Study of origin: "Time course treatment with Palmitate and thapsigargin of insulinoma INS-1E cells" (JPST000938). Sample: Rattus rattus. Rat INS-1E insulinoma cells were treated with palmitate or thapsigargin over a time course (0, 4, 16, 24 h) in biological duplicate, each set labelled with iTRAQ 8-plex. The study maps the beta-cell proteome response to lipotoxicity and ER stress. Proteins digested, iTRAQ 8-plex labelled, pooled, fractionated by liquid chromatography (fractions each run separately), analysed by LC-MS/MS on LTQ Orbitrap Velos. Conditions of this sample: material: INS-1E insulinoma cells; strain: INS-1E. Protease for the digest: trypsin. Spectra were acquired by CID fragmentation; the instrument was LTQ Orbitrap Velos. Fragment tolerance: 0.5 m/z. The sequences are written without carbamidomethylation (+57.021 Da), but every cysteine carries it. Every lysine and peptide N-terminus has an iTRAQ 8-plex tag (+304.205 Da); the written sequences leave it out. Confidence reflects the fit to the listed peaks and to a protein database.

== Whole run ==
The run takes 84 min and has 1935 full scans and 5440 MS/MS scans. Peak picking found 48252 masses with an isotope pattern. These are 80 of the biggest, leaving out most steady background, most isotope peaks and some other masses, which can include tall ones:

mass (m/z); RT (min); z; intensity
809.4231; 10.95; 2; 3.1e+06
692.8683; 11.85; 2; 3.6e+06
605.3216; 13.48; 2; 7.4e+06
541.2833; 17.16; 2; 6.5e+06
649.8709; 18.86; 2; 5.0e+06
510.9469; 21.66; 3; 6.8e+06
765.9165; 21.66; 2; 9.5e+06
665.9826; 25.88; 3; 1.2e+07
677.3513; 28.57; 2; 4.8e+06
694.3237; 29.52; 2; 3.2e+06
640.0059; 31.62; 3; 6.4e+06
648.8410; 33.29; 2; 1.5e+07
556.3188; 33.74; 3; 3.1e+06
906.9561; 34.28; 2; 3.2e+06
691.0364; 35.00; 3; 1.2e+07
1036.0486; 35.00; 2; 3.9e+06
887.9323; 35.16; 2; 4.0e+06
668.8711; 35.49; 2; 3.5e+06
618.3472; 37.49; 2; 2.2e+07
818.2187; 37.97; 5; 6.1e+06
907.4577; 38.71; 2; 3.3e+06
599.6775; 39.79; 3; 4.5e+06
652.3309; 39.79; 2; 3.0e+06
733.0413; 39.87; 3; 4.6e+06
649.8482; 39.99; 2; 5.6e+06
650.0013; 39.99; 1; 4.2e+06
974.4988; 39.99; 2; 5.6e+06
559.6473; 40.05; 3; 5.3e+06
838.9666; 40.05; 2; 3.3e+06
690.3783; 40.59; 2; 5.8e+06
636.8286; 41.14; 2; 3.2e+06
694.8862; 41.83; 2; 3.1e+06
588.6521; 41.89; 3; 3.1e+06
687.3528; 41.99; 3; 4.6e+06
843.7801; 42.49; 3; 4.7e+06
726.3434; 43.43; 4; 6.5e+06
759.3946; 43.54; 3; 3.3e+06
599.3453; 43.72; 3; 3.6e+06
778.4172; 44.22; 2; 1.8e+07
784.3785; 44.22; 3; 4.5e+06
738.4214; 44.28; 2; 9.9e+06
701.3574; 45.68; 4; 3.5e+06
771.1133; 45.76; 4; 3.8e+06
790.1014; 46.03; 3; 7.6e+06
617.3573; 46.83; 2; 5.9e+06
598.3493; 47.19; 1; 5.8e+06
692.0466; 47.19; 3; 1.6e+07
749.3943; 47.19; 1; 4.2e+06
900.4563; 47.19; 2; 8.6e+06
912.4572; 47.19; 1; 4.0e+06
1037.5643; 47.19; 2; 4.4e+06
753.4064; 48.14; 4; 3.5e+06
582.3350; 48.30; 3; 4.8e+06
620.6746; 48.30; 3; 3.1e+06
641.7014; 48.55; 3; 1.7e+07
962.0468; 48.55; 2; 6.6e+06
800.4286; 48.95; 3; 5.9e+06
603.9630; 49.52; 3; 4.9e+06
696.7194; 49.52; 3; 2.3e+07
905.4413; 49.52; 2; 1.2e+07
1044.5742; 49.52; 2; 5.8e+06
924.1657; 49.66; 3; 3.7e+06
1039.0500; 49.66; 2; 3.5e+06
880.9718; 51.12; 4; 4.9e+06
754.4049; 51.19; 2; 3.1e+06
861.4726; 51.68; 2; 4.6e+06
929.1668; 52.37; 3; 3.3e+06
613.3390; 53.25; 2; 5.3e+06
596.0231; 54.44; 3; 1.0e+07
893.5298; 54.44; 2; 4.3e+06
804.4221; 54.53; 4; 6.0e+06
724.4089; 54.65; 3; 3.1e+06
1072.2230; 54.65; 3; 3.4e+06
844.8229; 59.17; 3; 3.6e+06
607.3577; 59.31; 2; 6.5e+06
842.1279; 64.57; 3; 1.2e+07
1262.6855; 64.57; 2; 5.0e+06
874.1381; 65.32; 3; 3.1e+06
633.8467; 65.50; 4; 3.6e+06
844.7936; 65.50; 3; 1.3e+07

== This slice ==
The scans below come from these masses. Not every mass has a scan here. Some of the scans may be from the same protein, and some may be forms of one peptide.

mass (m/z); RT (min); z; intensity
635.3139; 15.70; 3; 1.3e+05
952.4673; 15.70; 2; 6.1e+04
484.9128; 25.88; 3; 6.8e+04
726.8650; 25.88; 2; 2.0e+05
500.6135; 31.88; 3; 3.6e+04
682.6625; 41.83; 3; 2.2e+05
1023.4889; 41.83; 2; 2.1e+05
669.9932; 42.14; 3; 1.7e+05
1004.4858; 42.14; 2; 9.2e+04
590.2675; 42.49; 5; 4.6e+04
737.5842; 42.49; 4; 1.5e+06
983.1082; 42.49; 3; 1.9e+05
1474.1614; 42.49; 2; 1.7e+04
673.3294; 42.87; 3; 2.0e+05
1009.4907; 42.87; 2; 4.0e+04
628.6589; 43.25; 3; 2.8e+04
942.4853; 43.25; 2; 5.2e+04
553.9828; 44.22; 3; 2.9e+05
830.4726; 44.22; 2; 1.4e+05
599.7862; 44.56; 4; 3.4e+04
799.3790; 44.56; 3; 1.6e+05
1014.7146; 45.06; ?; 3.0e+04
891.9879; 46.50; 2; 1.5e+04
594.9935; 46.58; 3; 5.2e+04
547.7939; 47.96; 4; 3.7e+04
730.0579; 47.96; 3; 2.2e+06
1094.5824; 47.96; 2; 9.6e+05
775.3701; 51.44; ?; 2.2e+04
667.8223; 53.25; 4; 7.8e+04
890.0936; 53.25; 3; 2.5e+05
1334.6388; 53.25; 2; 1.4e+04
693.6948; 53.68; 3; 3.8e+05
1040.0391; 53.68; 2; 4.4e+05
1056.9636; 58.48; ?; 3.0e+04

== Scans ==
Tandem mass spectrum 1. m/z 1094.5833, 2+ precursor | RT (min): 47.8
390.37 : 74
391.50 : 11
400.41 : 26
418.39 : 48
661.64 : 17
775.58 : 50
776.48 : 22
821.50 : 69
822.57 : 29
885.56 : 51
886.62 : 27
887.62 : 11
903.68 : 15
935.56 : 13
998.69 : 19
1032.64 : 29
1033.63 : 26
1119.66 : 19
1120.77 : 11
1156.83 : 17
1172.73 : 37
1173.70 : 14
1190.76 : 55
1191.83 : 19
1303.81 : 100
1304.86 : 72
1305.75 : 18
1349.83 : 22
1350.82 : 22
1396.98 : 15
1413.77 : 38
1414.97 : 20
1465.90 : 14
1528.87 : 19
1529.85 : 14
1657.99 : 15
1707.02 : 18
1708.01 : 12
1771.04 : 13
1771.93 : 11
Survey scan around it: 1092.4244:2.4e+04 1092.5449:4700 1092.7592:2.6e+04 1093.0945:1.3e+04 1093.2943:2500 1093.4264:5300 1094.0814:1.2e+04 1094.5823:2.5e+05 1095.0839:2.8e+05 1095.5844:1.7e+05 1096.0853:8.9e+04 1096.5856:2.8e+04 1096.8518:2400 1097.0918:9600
Ranked matches:
  ILEDQESALPAAM(+15.99)VQPR (confidence 0.99)
Annotated peaks:
- 400.41: y3
- 885.56: y8
- 998.69: y9
- 1156.83: y11
- 1413.77: y13
- 1528.87: y14
- 1657.99: y15
- 418.39: b1
- 775.58: b4
- 903.68: b5
- 1032.64: b6
- 1119.66: b7
- 1190.76: b8
- 1303.81: b9
- 1172.73: b8-H2O
- 390.37: a1
- 1771.04: y16 or b14-H2O
- 776.48: b4 isotope
- 1120.77: b7 isotope
- 1191.83: b8 isotope
- 1304.86: b9 isotope
- 1414.97: y13 isotope
- 1529.85: y14 isotope

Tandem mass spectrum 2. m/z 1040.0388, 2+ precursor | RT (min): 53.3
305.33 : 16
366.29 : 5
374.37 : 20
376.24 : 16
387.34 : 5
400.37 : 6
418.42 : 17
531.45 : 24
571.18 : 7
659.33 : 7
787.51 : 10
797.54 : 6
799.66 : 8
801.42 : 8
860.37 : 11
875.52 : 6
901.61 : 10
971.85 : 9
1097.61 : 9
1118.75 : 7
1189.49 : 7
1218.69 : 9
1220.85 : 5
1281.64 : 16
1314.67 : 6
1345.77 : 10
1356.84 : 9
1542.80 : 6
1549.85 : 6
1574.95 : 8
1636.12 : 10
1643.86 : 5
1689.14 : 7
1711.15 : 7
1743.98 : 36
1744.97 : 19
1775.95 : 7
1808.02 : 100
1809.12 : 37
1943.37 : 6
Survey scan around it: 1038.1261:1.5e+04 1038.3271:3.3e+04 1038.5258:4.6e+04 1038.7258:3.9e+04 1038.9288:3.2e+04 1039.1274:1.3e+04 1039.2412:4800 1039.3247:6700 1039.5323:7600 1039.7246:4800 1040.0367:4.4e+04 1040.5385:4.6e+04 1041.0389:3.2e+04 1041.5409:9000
Ranked matches:
  LLQQLAM(+15.99)TGTEEGDPR (confidence 0.99)
Annotated peaks:
- 387.34: y3
- 860.37: y8
- 418.42: b1
- 531.45: b2
- 659.33: b3
- 787.51: b4
- 971.85: b6
- 1118.75: b7
- 1636.12: b12
- 1808.02: b14
- 1643.86: y15-H2O
- 1809.12: b14 isotope

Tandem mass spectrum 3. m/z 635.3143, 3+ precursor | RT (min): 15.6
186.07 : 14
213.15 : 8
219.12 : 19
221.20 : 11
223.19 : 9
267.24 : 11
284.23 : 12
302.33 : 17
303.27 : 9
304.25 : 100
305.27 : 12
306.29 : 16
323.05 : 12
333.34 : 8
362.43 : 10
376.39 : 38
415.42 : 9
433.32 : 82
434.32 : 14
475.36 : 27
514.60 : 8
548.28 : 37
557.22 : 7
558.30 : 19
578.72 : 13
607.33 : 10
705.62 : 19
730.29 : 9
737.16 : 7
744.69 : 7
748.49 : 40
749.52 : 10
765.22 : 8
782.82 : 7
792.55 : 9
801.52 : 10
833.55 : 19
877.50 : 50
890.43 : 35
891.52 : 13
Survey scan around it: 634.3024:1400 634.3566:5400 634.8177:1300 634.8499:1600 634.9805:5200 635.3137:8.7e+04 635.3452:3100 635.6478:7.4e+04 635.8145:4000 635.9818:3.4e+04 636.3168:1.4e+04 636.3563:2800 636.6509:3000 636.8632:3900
Ranked matches:
  AVTEQGHELSN(+0.98)EER (confidence 0.95)
Annotated peaks:
- 304.25: y2
- 433.32: y3
- 548.28: y4
- 748.49: y6
- 877.50: y7
- 765.22: y13 2+
- 376.39: b1
- 475.36: b2
- 705.62: b4
- 833.55: b5
- 514.60: b7 2+
- 434.32: y3 isotope
- 749.52: y6 isotope

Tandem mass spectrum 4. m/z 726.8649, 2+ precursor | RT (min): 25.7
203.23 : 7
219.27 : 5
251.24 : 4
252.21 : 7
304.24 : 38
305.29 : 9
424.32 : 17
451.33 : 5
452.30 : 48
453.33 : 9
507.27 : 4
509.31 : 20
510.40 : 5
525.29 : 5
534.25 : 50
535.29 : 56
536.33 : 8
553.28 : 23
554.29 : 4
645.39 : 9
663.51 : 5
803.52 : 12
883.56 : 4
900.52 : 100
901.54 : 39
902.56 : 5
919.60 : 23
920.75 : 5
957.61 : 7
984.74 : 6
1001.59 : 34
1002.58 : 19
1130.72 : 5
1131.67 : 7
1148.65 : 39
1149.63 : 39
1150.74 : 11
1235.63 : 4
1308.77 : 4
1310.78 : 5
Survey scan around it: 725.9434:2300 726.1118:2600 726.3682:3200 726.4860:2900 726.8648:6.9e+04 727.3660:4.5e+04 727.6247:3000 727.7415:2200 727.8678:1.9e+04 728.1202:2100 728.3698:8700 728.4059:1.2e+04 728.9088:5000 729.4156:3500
Ranked matches:
  FTPGPDTEER (confidence 0.99)
Annotated peaks:
- 304.24: y2
- 534.25: y4
- 803.52: y7
- 900.52: y8
- 1001.59: y9
- 452.30: b1
- 553.28: b2
- 919.60: b6
- 883.56: y8-NH3
- 535.29: b2-H2O
- 1131.67: b8-H2O
- 424.32: a1
- 525.29: a2
- 453.33: b1 isotope
- 536.33: b2-H2O isotope
- 554.29: b2 isotope
- 901.54: y8 isotope
- 920.75: b6 isotope

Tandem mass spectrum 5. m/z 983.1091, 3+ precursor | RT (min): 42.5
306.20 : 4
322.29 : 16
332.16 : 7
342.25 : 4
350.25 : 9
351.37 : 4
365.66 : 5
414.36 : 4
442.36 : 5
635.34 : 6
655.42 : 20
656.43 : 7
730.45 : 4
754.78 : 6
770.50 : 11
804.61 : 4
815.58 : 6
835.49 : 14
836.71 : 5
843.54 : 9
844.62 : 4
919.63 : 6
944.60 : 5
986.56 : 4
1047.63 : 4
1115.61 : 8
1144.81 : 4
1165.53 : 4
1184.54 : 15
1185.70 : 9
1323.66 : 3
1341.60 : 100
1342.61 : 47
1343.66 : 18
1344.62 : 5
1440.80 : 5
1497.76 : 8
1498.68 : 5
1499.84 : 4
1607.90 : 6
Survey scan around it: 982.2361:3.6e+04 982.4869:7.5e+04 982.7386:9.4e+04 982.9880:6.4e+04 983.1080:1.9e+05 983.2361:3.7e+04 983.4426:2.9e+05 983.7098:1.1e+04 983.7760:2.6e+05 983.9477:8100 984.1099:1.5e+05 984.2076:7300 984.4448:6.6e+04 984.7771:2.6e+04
Ranked matches:
  HCQLEPDHEGVPEETDDFGEFR (confidence 0.99)
Annotated peaks:
- 322.29: y2
- 655.42: y5
- 770.50: y6
- 986.56: y8
- 1115.61: y9
- 1341.60: y11
- 1440.80: y12
- 1497.76: y13
- 442.36: b1
- 730.45: b3
- 843.54: b4
- 1184.54: b7
- 754.78: b10 2+
- 1323.66: y11-H2O
- 414.36: a1
- 815.58: a4
- 944.60: a5
- 656.43: y5 isotope
- 844.62: b4 isotope
- 1185.70: b7 isotope
- 1342.61: y11 isotope
- 1498.68: y13 isotope

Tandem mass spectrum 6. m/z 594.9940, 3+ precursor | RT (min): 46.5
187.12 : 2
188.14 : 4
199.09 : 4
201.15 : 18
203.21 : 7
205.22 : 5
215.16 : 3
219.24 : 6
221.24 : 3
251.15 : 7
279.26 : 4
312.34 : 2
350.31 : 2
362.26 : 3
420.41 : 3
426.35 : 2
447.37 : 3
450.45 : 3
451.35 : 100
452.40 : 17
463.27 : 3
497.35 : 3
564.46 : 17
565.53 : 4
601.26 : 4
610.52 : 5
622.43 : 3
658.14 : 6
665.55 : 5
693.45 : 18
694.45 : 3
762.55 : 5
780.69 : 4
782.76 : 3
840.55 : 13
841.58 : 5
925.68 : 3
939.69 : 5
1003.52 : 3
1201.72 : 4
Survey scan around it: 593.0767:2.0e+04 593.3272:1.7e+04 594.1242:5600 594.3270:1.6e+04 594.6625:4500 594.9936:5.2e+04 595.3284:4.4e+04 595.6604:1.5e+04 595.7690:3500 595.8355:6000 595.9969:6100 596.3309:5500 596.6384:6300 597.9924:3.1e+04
Ranked matches:
  DTTAFYDTLK (confidence 0.99)
Annotated peaks:
- 451.35: y1
- 564.46: y2
- 665.55: y3
- 780.69: y4
- 420.41: b1
- 622.43: b3
- 693.45: b4
- 840.55: b5
- 1003.52: b6
- 610.52: b8 2+
- 762.55: y4-H2O
- 1201.72: b8-H2O
- 452.40: y1 isotope
- 565.53: y2 isotope
- 694.45: b4 isotope
- 841.58: b5 isotope

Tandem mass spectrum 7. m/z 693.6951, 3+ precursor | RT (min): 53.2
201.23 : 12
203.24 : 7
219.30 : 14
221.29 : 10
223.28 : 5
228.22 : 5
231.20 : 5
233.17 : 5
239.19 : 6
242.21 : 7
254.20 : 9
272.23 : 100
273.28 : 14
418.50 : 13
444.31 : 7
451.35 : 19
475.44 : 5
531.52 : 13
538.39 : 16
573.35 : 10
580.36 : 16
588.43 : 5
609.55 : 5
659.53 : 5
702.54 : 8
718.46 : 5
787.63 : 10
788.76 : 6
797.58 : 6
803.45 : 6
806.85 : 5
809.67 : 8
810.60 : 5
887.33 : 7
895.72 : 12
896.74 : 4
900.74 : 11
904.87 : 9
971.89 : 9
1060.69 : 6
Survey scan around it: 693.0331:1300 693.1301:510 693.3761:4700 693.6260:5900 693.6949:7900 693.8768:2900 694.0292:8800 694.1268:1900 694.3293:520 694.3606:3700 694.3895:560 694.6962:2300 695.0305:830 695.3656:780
The same neutral mass as scan 2, in a different charge state and at about the same time. Recurring here: scan 2's b1, b2, b3 and b4.
Ranked matches:
  LLQQLAM(+15.99)TGTEEGDPR (confidence 0.99)
Annotated peaks:
- 272.23: y2
- 444.31: y4
- 573.35: y5
- 803.45: y7
- 418.50: b1
- 531.52: b2
- 659.53: b3
- 787.63: b4
- 900.74: b5
- 904.87: b14 2+
- 254.20: y2-H2O
- 809.67: b12-H2O 2+
- 895.72: b14-H2O 2+
- 788.76: b4 isotope

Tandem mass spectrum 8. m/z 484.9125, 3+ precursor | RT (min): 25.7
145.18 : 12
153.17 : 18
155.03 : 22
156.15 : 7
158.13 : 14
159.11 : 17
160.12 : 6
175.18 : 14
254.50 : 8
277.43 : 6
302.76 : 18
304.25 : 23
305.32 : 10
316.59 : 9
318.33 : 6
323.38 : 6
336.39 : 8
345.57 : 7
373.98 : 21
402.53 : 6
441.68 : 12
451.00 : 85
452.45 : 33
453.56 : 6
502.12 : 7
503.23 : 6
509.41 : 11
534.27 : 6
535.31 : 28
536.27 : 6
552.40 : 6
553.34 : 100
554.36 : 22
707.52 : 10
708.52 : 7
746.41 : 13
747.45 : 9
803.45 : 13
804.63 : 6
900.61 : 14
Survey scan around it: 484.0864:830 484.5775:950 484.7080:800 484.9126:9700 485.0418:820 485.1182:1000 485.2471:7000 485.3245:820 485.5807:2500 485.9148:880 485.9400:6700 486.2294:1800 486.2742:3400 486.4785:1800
Same neutral mass as scan 4, at another charge and at about the same time. Shared peaks include that scan's b1, b2, y2, y4, y7 and y8.
Ranked matches:
  FTPGPDTEER (confidence 0.99)
Annotated peaks:
- 175.18: y1
- 304.25: y2
- 534.27: y4
- 746.41: y6
- 373.98: y6 2+
- 803.45: y7
- 402.53: y7 2+
- 900.61: y8
- 451.00: y8 2+
- 452.45: b1
- 553.34: b2
- 707.52: b4
- 158.13: y1-NH3
- 535.31: b2-H2O
- 453.56: b1 isotope
- 536.27: b2-H2O isotope
- 554.36: b2 isotope

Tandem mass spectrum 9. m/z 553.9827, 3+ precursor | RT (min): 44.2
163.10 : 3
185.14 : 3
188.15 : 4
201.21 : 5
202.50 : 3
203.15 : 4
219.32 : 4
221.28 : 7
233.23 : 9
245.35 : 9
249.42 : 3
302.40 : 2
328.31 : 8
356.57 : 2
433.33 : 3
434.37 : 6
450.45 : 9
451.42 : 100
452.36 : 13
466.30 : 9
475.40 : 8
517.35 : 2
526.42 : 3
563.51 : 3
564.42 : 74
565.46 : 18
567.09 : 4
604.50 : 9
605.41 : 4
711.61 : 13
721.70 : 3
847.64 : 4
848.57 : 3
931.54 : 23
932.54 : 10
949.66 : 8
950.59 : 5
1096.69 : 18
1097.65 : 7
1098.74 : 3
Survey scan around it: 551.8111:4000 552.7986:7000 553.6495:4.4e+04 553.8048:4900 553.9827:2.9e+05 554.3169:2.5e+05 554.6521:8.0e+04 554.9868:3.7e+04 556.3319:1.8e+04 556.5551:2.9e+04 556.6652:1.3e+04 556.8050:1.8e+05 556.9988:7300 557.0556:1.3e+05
Ranked matches:
  EGIDETFIK (confidence 0.99)
Annotated peaks:
- 451.42: y1
- 564.42: y2
- 711.61: y3
- 356.57: y3 2+
- 604.50: b3
- 848.57: b5
- 949.66: b6
- 475.40: b6 2+
- 1096.69: b7
- 433.33: y1-H2O
- 931.54: b6-H2O
- 466.30: b6-H2O 2+
- 452.36: y1 isotope
- 565.46: y2 isotope
- 932.54: b6-H2O isotope
- 950.59: b6 isotope
- 1097.65: b7 isotope

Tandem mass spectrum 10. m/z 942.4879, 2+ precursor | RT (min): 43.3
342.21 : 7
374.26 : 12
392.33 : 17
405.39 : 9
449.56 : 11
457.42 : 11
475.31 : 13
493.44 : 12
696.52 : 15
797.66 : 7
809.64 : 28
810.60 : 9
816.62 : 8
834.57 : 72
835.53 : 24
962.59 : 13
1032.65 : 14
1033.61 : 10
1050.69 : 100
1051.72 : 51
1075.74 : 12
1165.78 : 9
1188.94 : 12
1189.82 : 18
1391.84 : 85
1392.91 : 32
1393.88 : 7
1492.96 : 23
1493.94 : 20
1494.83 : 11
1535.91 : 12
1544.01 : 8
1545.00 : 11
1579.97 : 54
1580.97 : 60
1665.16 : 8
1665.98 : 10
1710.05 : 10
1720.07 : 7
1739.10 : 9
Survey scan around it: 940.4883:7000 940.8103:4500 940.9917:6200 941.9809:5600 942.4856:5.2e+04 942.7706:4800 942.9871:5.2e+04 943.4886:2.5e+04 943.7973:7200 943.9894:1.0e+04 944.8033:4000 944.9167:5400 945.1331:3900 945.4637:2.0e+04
Ranked matches:
  STPEDQILYQTER (confidence 0.99)
Annotated peaks:
- 405.39: y3
- 696.52: y5
- 809.64: y6
- 1050.69: y8
- 1165.78: y9
- 1391.84: y11
- 1492.96: y12
- 392.33: b1
- 493.44: b2
- 834.57: b5
- 962.59: b6
- 1075.74: b7
- 1188.94: b8
- 1580.97: b11
- 1710.05: b12
- 1032.65: y8-H2O
- 475.31: b2-H2O
- 816.62: b5-H2O
- 810.60: y6 isotope
- 835.53: b5 isotope
- 1033.61: y8-H2O isotope
- 1051.72: y8 isotope
- 1392.91: y11 isotope
- 1493.94: y12 isotope

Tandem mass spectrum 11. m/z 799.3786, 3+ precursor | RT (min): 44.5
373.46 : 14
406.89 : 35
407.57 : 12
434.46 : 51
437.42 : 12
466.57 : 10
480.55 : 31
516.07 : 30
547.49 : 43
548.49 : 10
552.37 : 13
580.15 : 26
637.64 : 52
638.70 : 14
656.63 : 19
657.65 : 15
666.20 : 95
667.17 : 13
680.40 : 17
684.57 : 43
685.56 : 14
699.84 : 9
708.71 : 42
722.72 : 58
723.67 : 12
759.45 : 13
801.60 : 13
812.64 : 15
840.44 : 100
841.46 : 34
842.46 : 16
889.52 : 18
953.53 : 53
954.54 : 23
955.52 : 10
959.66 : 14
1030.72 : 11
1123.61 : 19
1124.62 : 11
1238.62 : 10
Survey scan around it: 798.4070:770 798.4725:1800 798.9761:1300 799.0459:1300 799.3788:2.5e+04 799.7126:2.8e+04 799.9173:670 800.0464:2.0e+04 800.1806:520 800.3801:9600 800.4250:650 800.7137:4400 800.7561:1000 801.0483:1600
Ranked matches:
  ELHQFAQDGLICQDM(+15.99)DR (confidence 0.99)
Annotated peaks:
- 437.42: y3
- 552.37: y4
- 680.40: y5
- 840.44: y6
- 953.53: y7
- 1123.61: y9
- 1238.62: y10
- 434.46: b1
- 547.49: b2
- 684.57: b3
- 812.64: b4
- 406.89: b4 2+
- 959.66: b5
- 480.55: b5 2+
- 1030.72: b6
- 516.07: b6 2+
- 580.15: b7 2+
- 637.64: b8 2+
- 666.20: b9 2+
- 722.72: b10 2+
- 656.63: a3
- 548.49: b2 isotope
- 685.56: b3 isotope
- 841.46: y6 isotope
- 954.54: y7 isotope
- 1124.62: y9 isotope

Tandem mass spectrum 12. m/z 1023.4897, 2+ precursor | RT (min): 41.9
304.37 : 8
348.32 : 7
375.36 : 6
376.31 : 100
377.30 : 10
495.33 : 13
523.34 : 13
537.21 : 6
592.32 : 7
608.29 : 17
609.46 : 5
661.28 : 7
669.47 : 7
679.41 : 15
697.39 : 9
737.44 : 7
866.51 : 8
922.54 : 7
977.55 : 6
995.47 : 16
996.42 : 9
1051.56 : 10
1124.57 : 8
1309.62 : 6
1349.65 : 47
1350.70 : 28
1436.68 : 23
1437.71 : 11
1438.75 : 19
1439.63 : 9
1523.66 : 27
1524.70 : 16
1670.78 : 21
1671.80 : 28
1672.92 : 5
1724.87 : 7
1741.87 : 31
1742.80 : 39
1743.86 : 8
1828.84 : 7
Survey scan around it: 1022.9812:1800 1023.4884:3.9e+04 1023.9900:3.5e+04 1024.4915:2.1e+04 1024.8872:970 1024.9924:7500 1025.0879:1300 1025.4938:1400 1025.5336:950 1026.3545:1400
Ranked matches:
  AFSSPQEEEEAGFTGR (confidence 0.99)
Annotated peaks:
- 537.21: y5
- 608.29: y6
- 737.44: y7
- 866.51: y8
- 995.47: y9
- 1124.57: y10
- 1349.65: y12
- 1436.68: y13
- 1523.66: y14
- 1670.78: y15
- 376.31: b1
- 523.34: b2
- 697.39: b4
- 922.54: b6
- 1051.56: b7
- 1309.62: b9
- 1438.75: b10
- 977.55: y9-H2O
- 592.32: b3-H2O
- 679.41: b4-H2O
- 348.32: a1
- 495.33: a2
- 669.47: a4
- 377.30: b1 isotope
- 609.46: y6 isotope
- 996.42: y9 isotope
- 1350.70: y12 isotope
- 1437.71: y13 isotope
- 1439.63: b10 isotope
- 1524.70: y14 isotope

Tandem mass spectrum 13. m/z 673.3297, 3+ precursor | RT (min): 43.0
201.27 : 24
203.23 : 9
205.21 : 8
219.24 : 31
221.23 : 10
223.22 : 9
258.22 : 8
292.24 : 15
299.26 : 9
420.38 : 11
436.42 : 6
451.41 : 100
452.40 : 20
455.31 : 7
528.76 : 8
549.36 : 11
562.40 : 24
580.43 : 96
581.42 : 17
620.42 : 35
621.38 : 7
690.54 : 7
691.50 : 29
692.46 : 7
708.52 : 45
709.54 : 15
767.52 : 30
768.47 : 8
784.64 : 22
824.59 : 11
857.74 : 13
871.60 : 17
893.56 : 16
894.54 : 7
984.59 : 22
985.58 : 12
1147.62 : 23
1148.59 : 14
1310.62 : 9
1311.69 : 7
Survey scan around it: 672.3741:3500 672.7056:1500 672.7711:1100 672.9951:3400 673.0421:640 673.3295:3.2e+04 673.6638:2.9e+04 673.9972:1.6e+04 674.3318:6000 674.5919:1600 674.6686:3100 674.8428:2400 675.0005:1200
Ranked matches:
  DEAFGCYYQEK (confidence 0.99)
Annotated peaks:
- 451.41: y1
- 580.43: y2
- 708.52: y3
- 871.60: y4
- 436.42: y4 2+
- 420.38: b1
- 549.36: b2
- 620.42: b3
- 767.52: b4
- 824.59: b5
- 984.59: b6
- 1147.62: b7
- 1310.62: b8
- 784.64: b10 2+
- 562.40: y2-H2O
- 690.54: y3-H2O
- 452.40: y1 isotope
- 581.42: y2 isotope
- 621.38: b3 isotope
- 709.54: y3 isotope
- 768.47: b4 isotope
- 985.58: b6 isotope
- 1148.59: b7 isotope
- 1311.69: b8 isotope

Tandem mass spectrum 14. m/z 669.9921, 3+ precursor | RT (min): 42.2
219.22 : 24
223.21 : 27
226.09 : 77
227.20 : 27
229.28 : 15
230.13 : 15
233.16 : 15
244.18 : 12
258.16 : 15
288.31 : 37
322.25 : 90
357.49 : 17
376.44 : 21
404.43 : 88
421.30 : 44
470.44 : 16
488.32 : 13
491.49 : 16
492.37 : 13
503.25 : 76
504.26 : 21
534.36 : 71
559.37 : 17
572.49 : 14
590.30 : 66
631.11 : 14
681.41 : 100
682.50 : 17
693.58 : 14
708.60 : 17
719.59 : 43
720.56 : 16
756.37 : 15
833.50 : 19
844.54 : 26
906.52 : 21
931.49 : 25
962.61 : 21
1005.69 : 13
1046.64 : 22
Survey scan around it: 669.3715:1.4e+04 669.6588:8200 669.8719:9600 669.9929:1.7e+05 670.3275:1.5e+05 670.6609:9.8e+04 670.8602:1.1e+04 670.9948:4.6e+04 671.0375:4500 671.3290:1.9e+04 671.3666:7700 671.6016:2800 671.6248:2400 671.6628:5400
Ranked matches:
  VSVENEDSYM(+15.99)LVM(+15.99)R (confidence 0.99)
Annotated peaks:
- 322.25: y2
- 421.30: y3
- 534.36: y4
- 681.41: y5
- 844.54: y6
- 931.49: y7
- 1046.64: y8
- 404.43: b1
- 491.49: b2
- 719.59: b4
- 833.50: b5
- 962.61: b6
- 572.49: b3-H2O
- 376.44: a1
- 682.50: y5 isotope
- 720.56: b4 isotope

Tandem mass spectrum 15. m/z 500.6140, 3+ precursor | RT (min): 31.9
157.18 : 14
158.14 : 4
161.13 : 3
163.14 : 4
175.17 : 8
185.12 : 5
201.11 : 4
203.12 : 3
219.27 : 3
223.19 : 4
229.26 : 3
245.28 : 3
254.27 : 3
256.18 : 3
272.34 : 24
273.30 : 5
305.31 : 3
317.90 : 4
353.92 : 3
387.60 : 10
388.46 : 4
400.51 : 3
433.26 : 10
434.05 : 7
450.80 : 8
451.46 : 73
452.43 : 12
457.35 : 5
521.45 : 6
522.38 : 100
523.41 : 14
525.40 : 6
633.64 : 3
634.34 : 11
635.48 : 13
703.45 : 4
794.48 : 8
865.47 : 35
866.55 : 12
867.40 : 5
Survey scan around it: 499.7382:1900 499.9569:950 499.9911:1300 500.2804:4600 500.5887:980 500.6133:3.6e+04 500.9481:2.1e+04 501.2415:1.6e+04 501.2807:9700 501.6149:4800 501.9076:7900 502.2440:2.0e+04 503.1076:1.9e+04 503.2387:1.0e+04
Ranked matches:
  DDVCAIAK (confidence 0.99)
Annotated peaks:
- 451.46: y1
- 522.38: y2
- 635.48: y3
- 353.92: y4 2+
- 634.34: b3
- 794.48: b4
- 865.47: b5
- 525.40: b7 2+
- 433.26: b5 2+ or y1-H2O
- 452.43: y1 isotope
- 523.41: y2 isotope

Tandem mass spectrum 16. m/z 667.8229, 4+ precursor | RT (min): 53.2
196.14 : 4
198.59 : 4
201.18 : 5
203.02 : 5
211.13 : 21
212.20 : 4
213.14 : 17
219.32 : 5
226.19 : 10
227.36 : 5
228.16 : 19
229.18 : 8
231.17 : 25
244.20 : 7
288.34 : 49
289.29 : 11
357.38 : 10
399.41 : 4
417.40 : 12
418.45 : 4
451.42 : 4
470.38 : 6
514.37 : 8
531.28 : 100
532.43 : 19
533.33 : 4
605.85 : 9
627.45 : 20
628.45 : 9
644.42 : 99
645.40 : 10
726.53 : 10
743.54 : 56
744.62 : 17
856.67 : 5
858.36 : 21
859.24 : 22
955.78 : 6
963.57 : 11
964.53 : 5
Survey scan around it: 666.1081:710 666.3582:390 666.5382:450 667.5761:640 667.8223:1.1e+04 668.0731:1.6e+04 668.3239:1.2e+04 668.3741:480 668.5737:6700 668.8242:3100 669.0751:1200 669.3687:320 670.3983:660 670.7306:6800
Ranked matches:
  NM(+15.99)FHPM(+15.99)DFEDDPLVLNEIR (confidence 0.90)
Annotated peaks:
- 288.34: y2
- 417.40: y3
- 531.28: y4
- 644.42: y5
- 743.54: y6
- 856.67: y7
- 357.38: b3 2+
- 858.36: b11 2+
- 963.57: b13 2+
- 399.41: y3-H2O
- 514.37: y4-NH3
- 627.45: y5-NH3
- 726.53: y6-NH3
- 418.45: y3 isotope
- 532.43: y4 isotope
- 628.45: y5-NH3 isotope
- 645.40: y5 isotope
- 744.62: y6 isotope

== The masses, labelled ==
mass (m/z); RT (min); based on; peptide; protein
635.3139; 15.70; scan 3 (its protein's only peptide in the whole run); AVTEQGHELSN(+0.98)EER; Ywhab (rests on one peptide)
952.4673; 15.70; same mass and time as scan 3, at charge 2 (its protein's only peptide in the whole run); AVTEQGHELSN(+0.98)EER; Ywhab (rests on one peptide)
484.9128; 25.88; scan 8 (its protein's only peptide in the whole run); FTPGPDTEER; Thtpa (rests on one peptide)
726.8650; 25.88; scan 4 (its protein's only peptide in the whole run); FTPGPDTEER; Thtpa (rests on one peptide)
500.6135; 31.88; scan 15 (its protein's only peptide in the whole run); DDVCAIAK; Ctbs (rests on one peptide)
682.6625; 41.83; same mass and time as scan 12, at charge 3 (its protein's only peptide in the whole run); AFSSPQEEEEAGFTGR; Eloa (rests on one peptide)
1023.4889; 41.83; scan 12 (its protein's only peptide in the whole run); AFSSPQEEEEAGFTGR; Eloa (rests on one peptide)
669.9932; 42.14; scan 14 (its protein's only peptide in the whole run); VSVENEDSYM(+15.99)LVM(+15.99)R; Pip4k2c (rests on one peptide)
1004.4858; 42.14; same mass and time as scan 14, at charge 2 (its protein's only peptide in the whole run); VSVENEDSYM(+15.99)LVM(+15.99)R; Pip4k2c (rests on one peptide)
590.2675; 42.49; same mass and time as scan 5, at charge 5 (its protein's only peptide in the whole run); HCQLEPDHEGVPEETDDFGEFR; Tnpo3 (rests on one peptide)
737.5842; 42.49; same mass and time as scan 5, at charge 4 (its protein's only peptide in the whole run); HCQLEPDHEGVPEETDDFGEFR; Tnpo3 (rests on one peptide)
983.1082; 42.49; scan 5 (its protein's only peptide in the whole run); HCQLEPDHEGVPEETDDFGEFR; Tnpo3 (rests on one peptide)
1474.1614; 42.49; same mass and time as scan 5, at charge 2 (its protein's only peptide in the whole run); HCQLEPDHEGVPEETDDFGEFR; Tnpo3 (rests on one peptide)
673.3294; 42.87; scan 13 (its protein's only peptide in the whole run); DEAFGCYYQEK; Stat2 (rests on one peptide)
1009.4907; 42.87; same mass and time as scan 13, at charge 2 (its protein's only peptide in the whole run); DEAFGCYYQEK; Stat2 (rests on one peptide)
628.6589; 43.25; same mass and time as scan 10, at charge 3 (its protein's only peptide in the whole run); STPEDQILYQTER; Mlec (rests on one peptide)
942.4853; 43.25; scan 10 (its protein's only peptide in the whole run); STPEDQILYQTER; Mlec (rests on one peptide)
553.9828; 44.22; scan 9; EGIDETFIK; Heatr1
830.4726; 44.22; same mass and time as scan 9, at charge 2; EGIDETFIK; Heatr1
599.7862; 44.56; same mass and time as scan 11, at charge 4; ELHQFAQDGLICQDM(+15.99)DR; Nup188
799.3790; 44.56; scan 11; ELHQFAQDGLICQDM(+15.99)DR; Nup188
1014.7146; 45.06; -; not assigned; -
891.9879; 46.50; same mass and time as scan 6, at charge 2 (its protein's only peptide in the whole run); DTTAFYDTLK; Atr (rests on one peptide)
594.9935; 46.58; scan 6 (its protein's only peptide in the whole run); DTTAFYDTLK; Atr (rests on one peptide)
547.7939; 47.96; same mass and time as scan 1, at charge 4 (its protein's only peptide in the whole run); ILEDQESALPAAM(+15.99)VQPR; Pgls (rests on one peptide)
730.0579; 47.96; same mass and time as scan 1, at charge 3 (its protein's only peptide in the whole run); ILEDQESALPAAM(+15.99)VQPR; Pgls (rests on one peptide)
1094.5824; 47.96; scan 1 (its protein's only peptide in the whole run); ILEDQESALPAAM(+15.99)VQPR; Pgls (rests on one peptide)
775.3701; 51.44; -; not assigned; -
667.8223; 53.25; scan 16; NM(+15.99)FHPM(+15.99)DFEDDPLVLNEIR; Htatsf1
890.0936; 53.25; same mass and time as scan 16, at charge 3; NM(+15.99)FHPM(+15.99)DFEDDPLVLNEIR; Htatsf1
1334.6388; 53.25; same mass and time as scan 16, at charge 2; NM(+15.99)FHPM(+15.99)DFEDDPLVLNEIR; Htatsf1
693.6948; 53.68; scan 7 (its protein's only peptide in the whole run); LLQQLAM(+15.99)TGTEEGDPR; Gapvd1 (rests on one peptide)
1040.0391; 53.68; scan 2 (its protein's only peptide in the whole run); LLQQLAM(+15.99)TGTEEGDPR; Gapvd1 (rests on one peptide)
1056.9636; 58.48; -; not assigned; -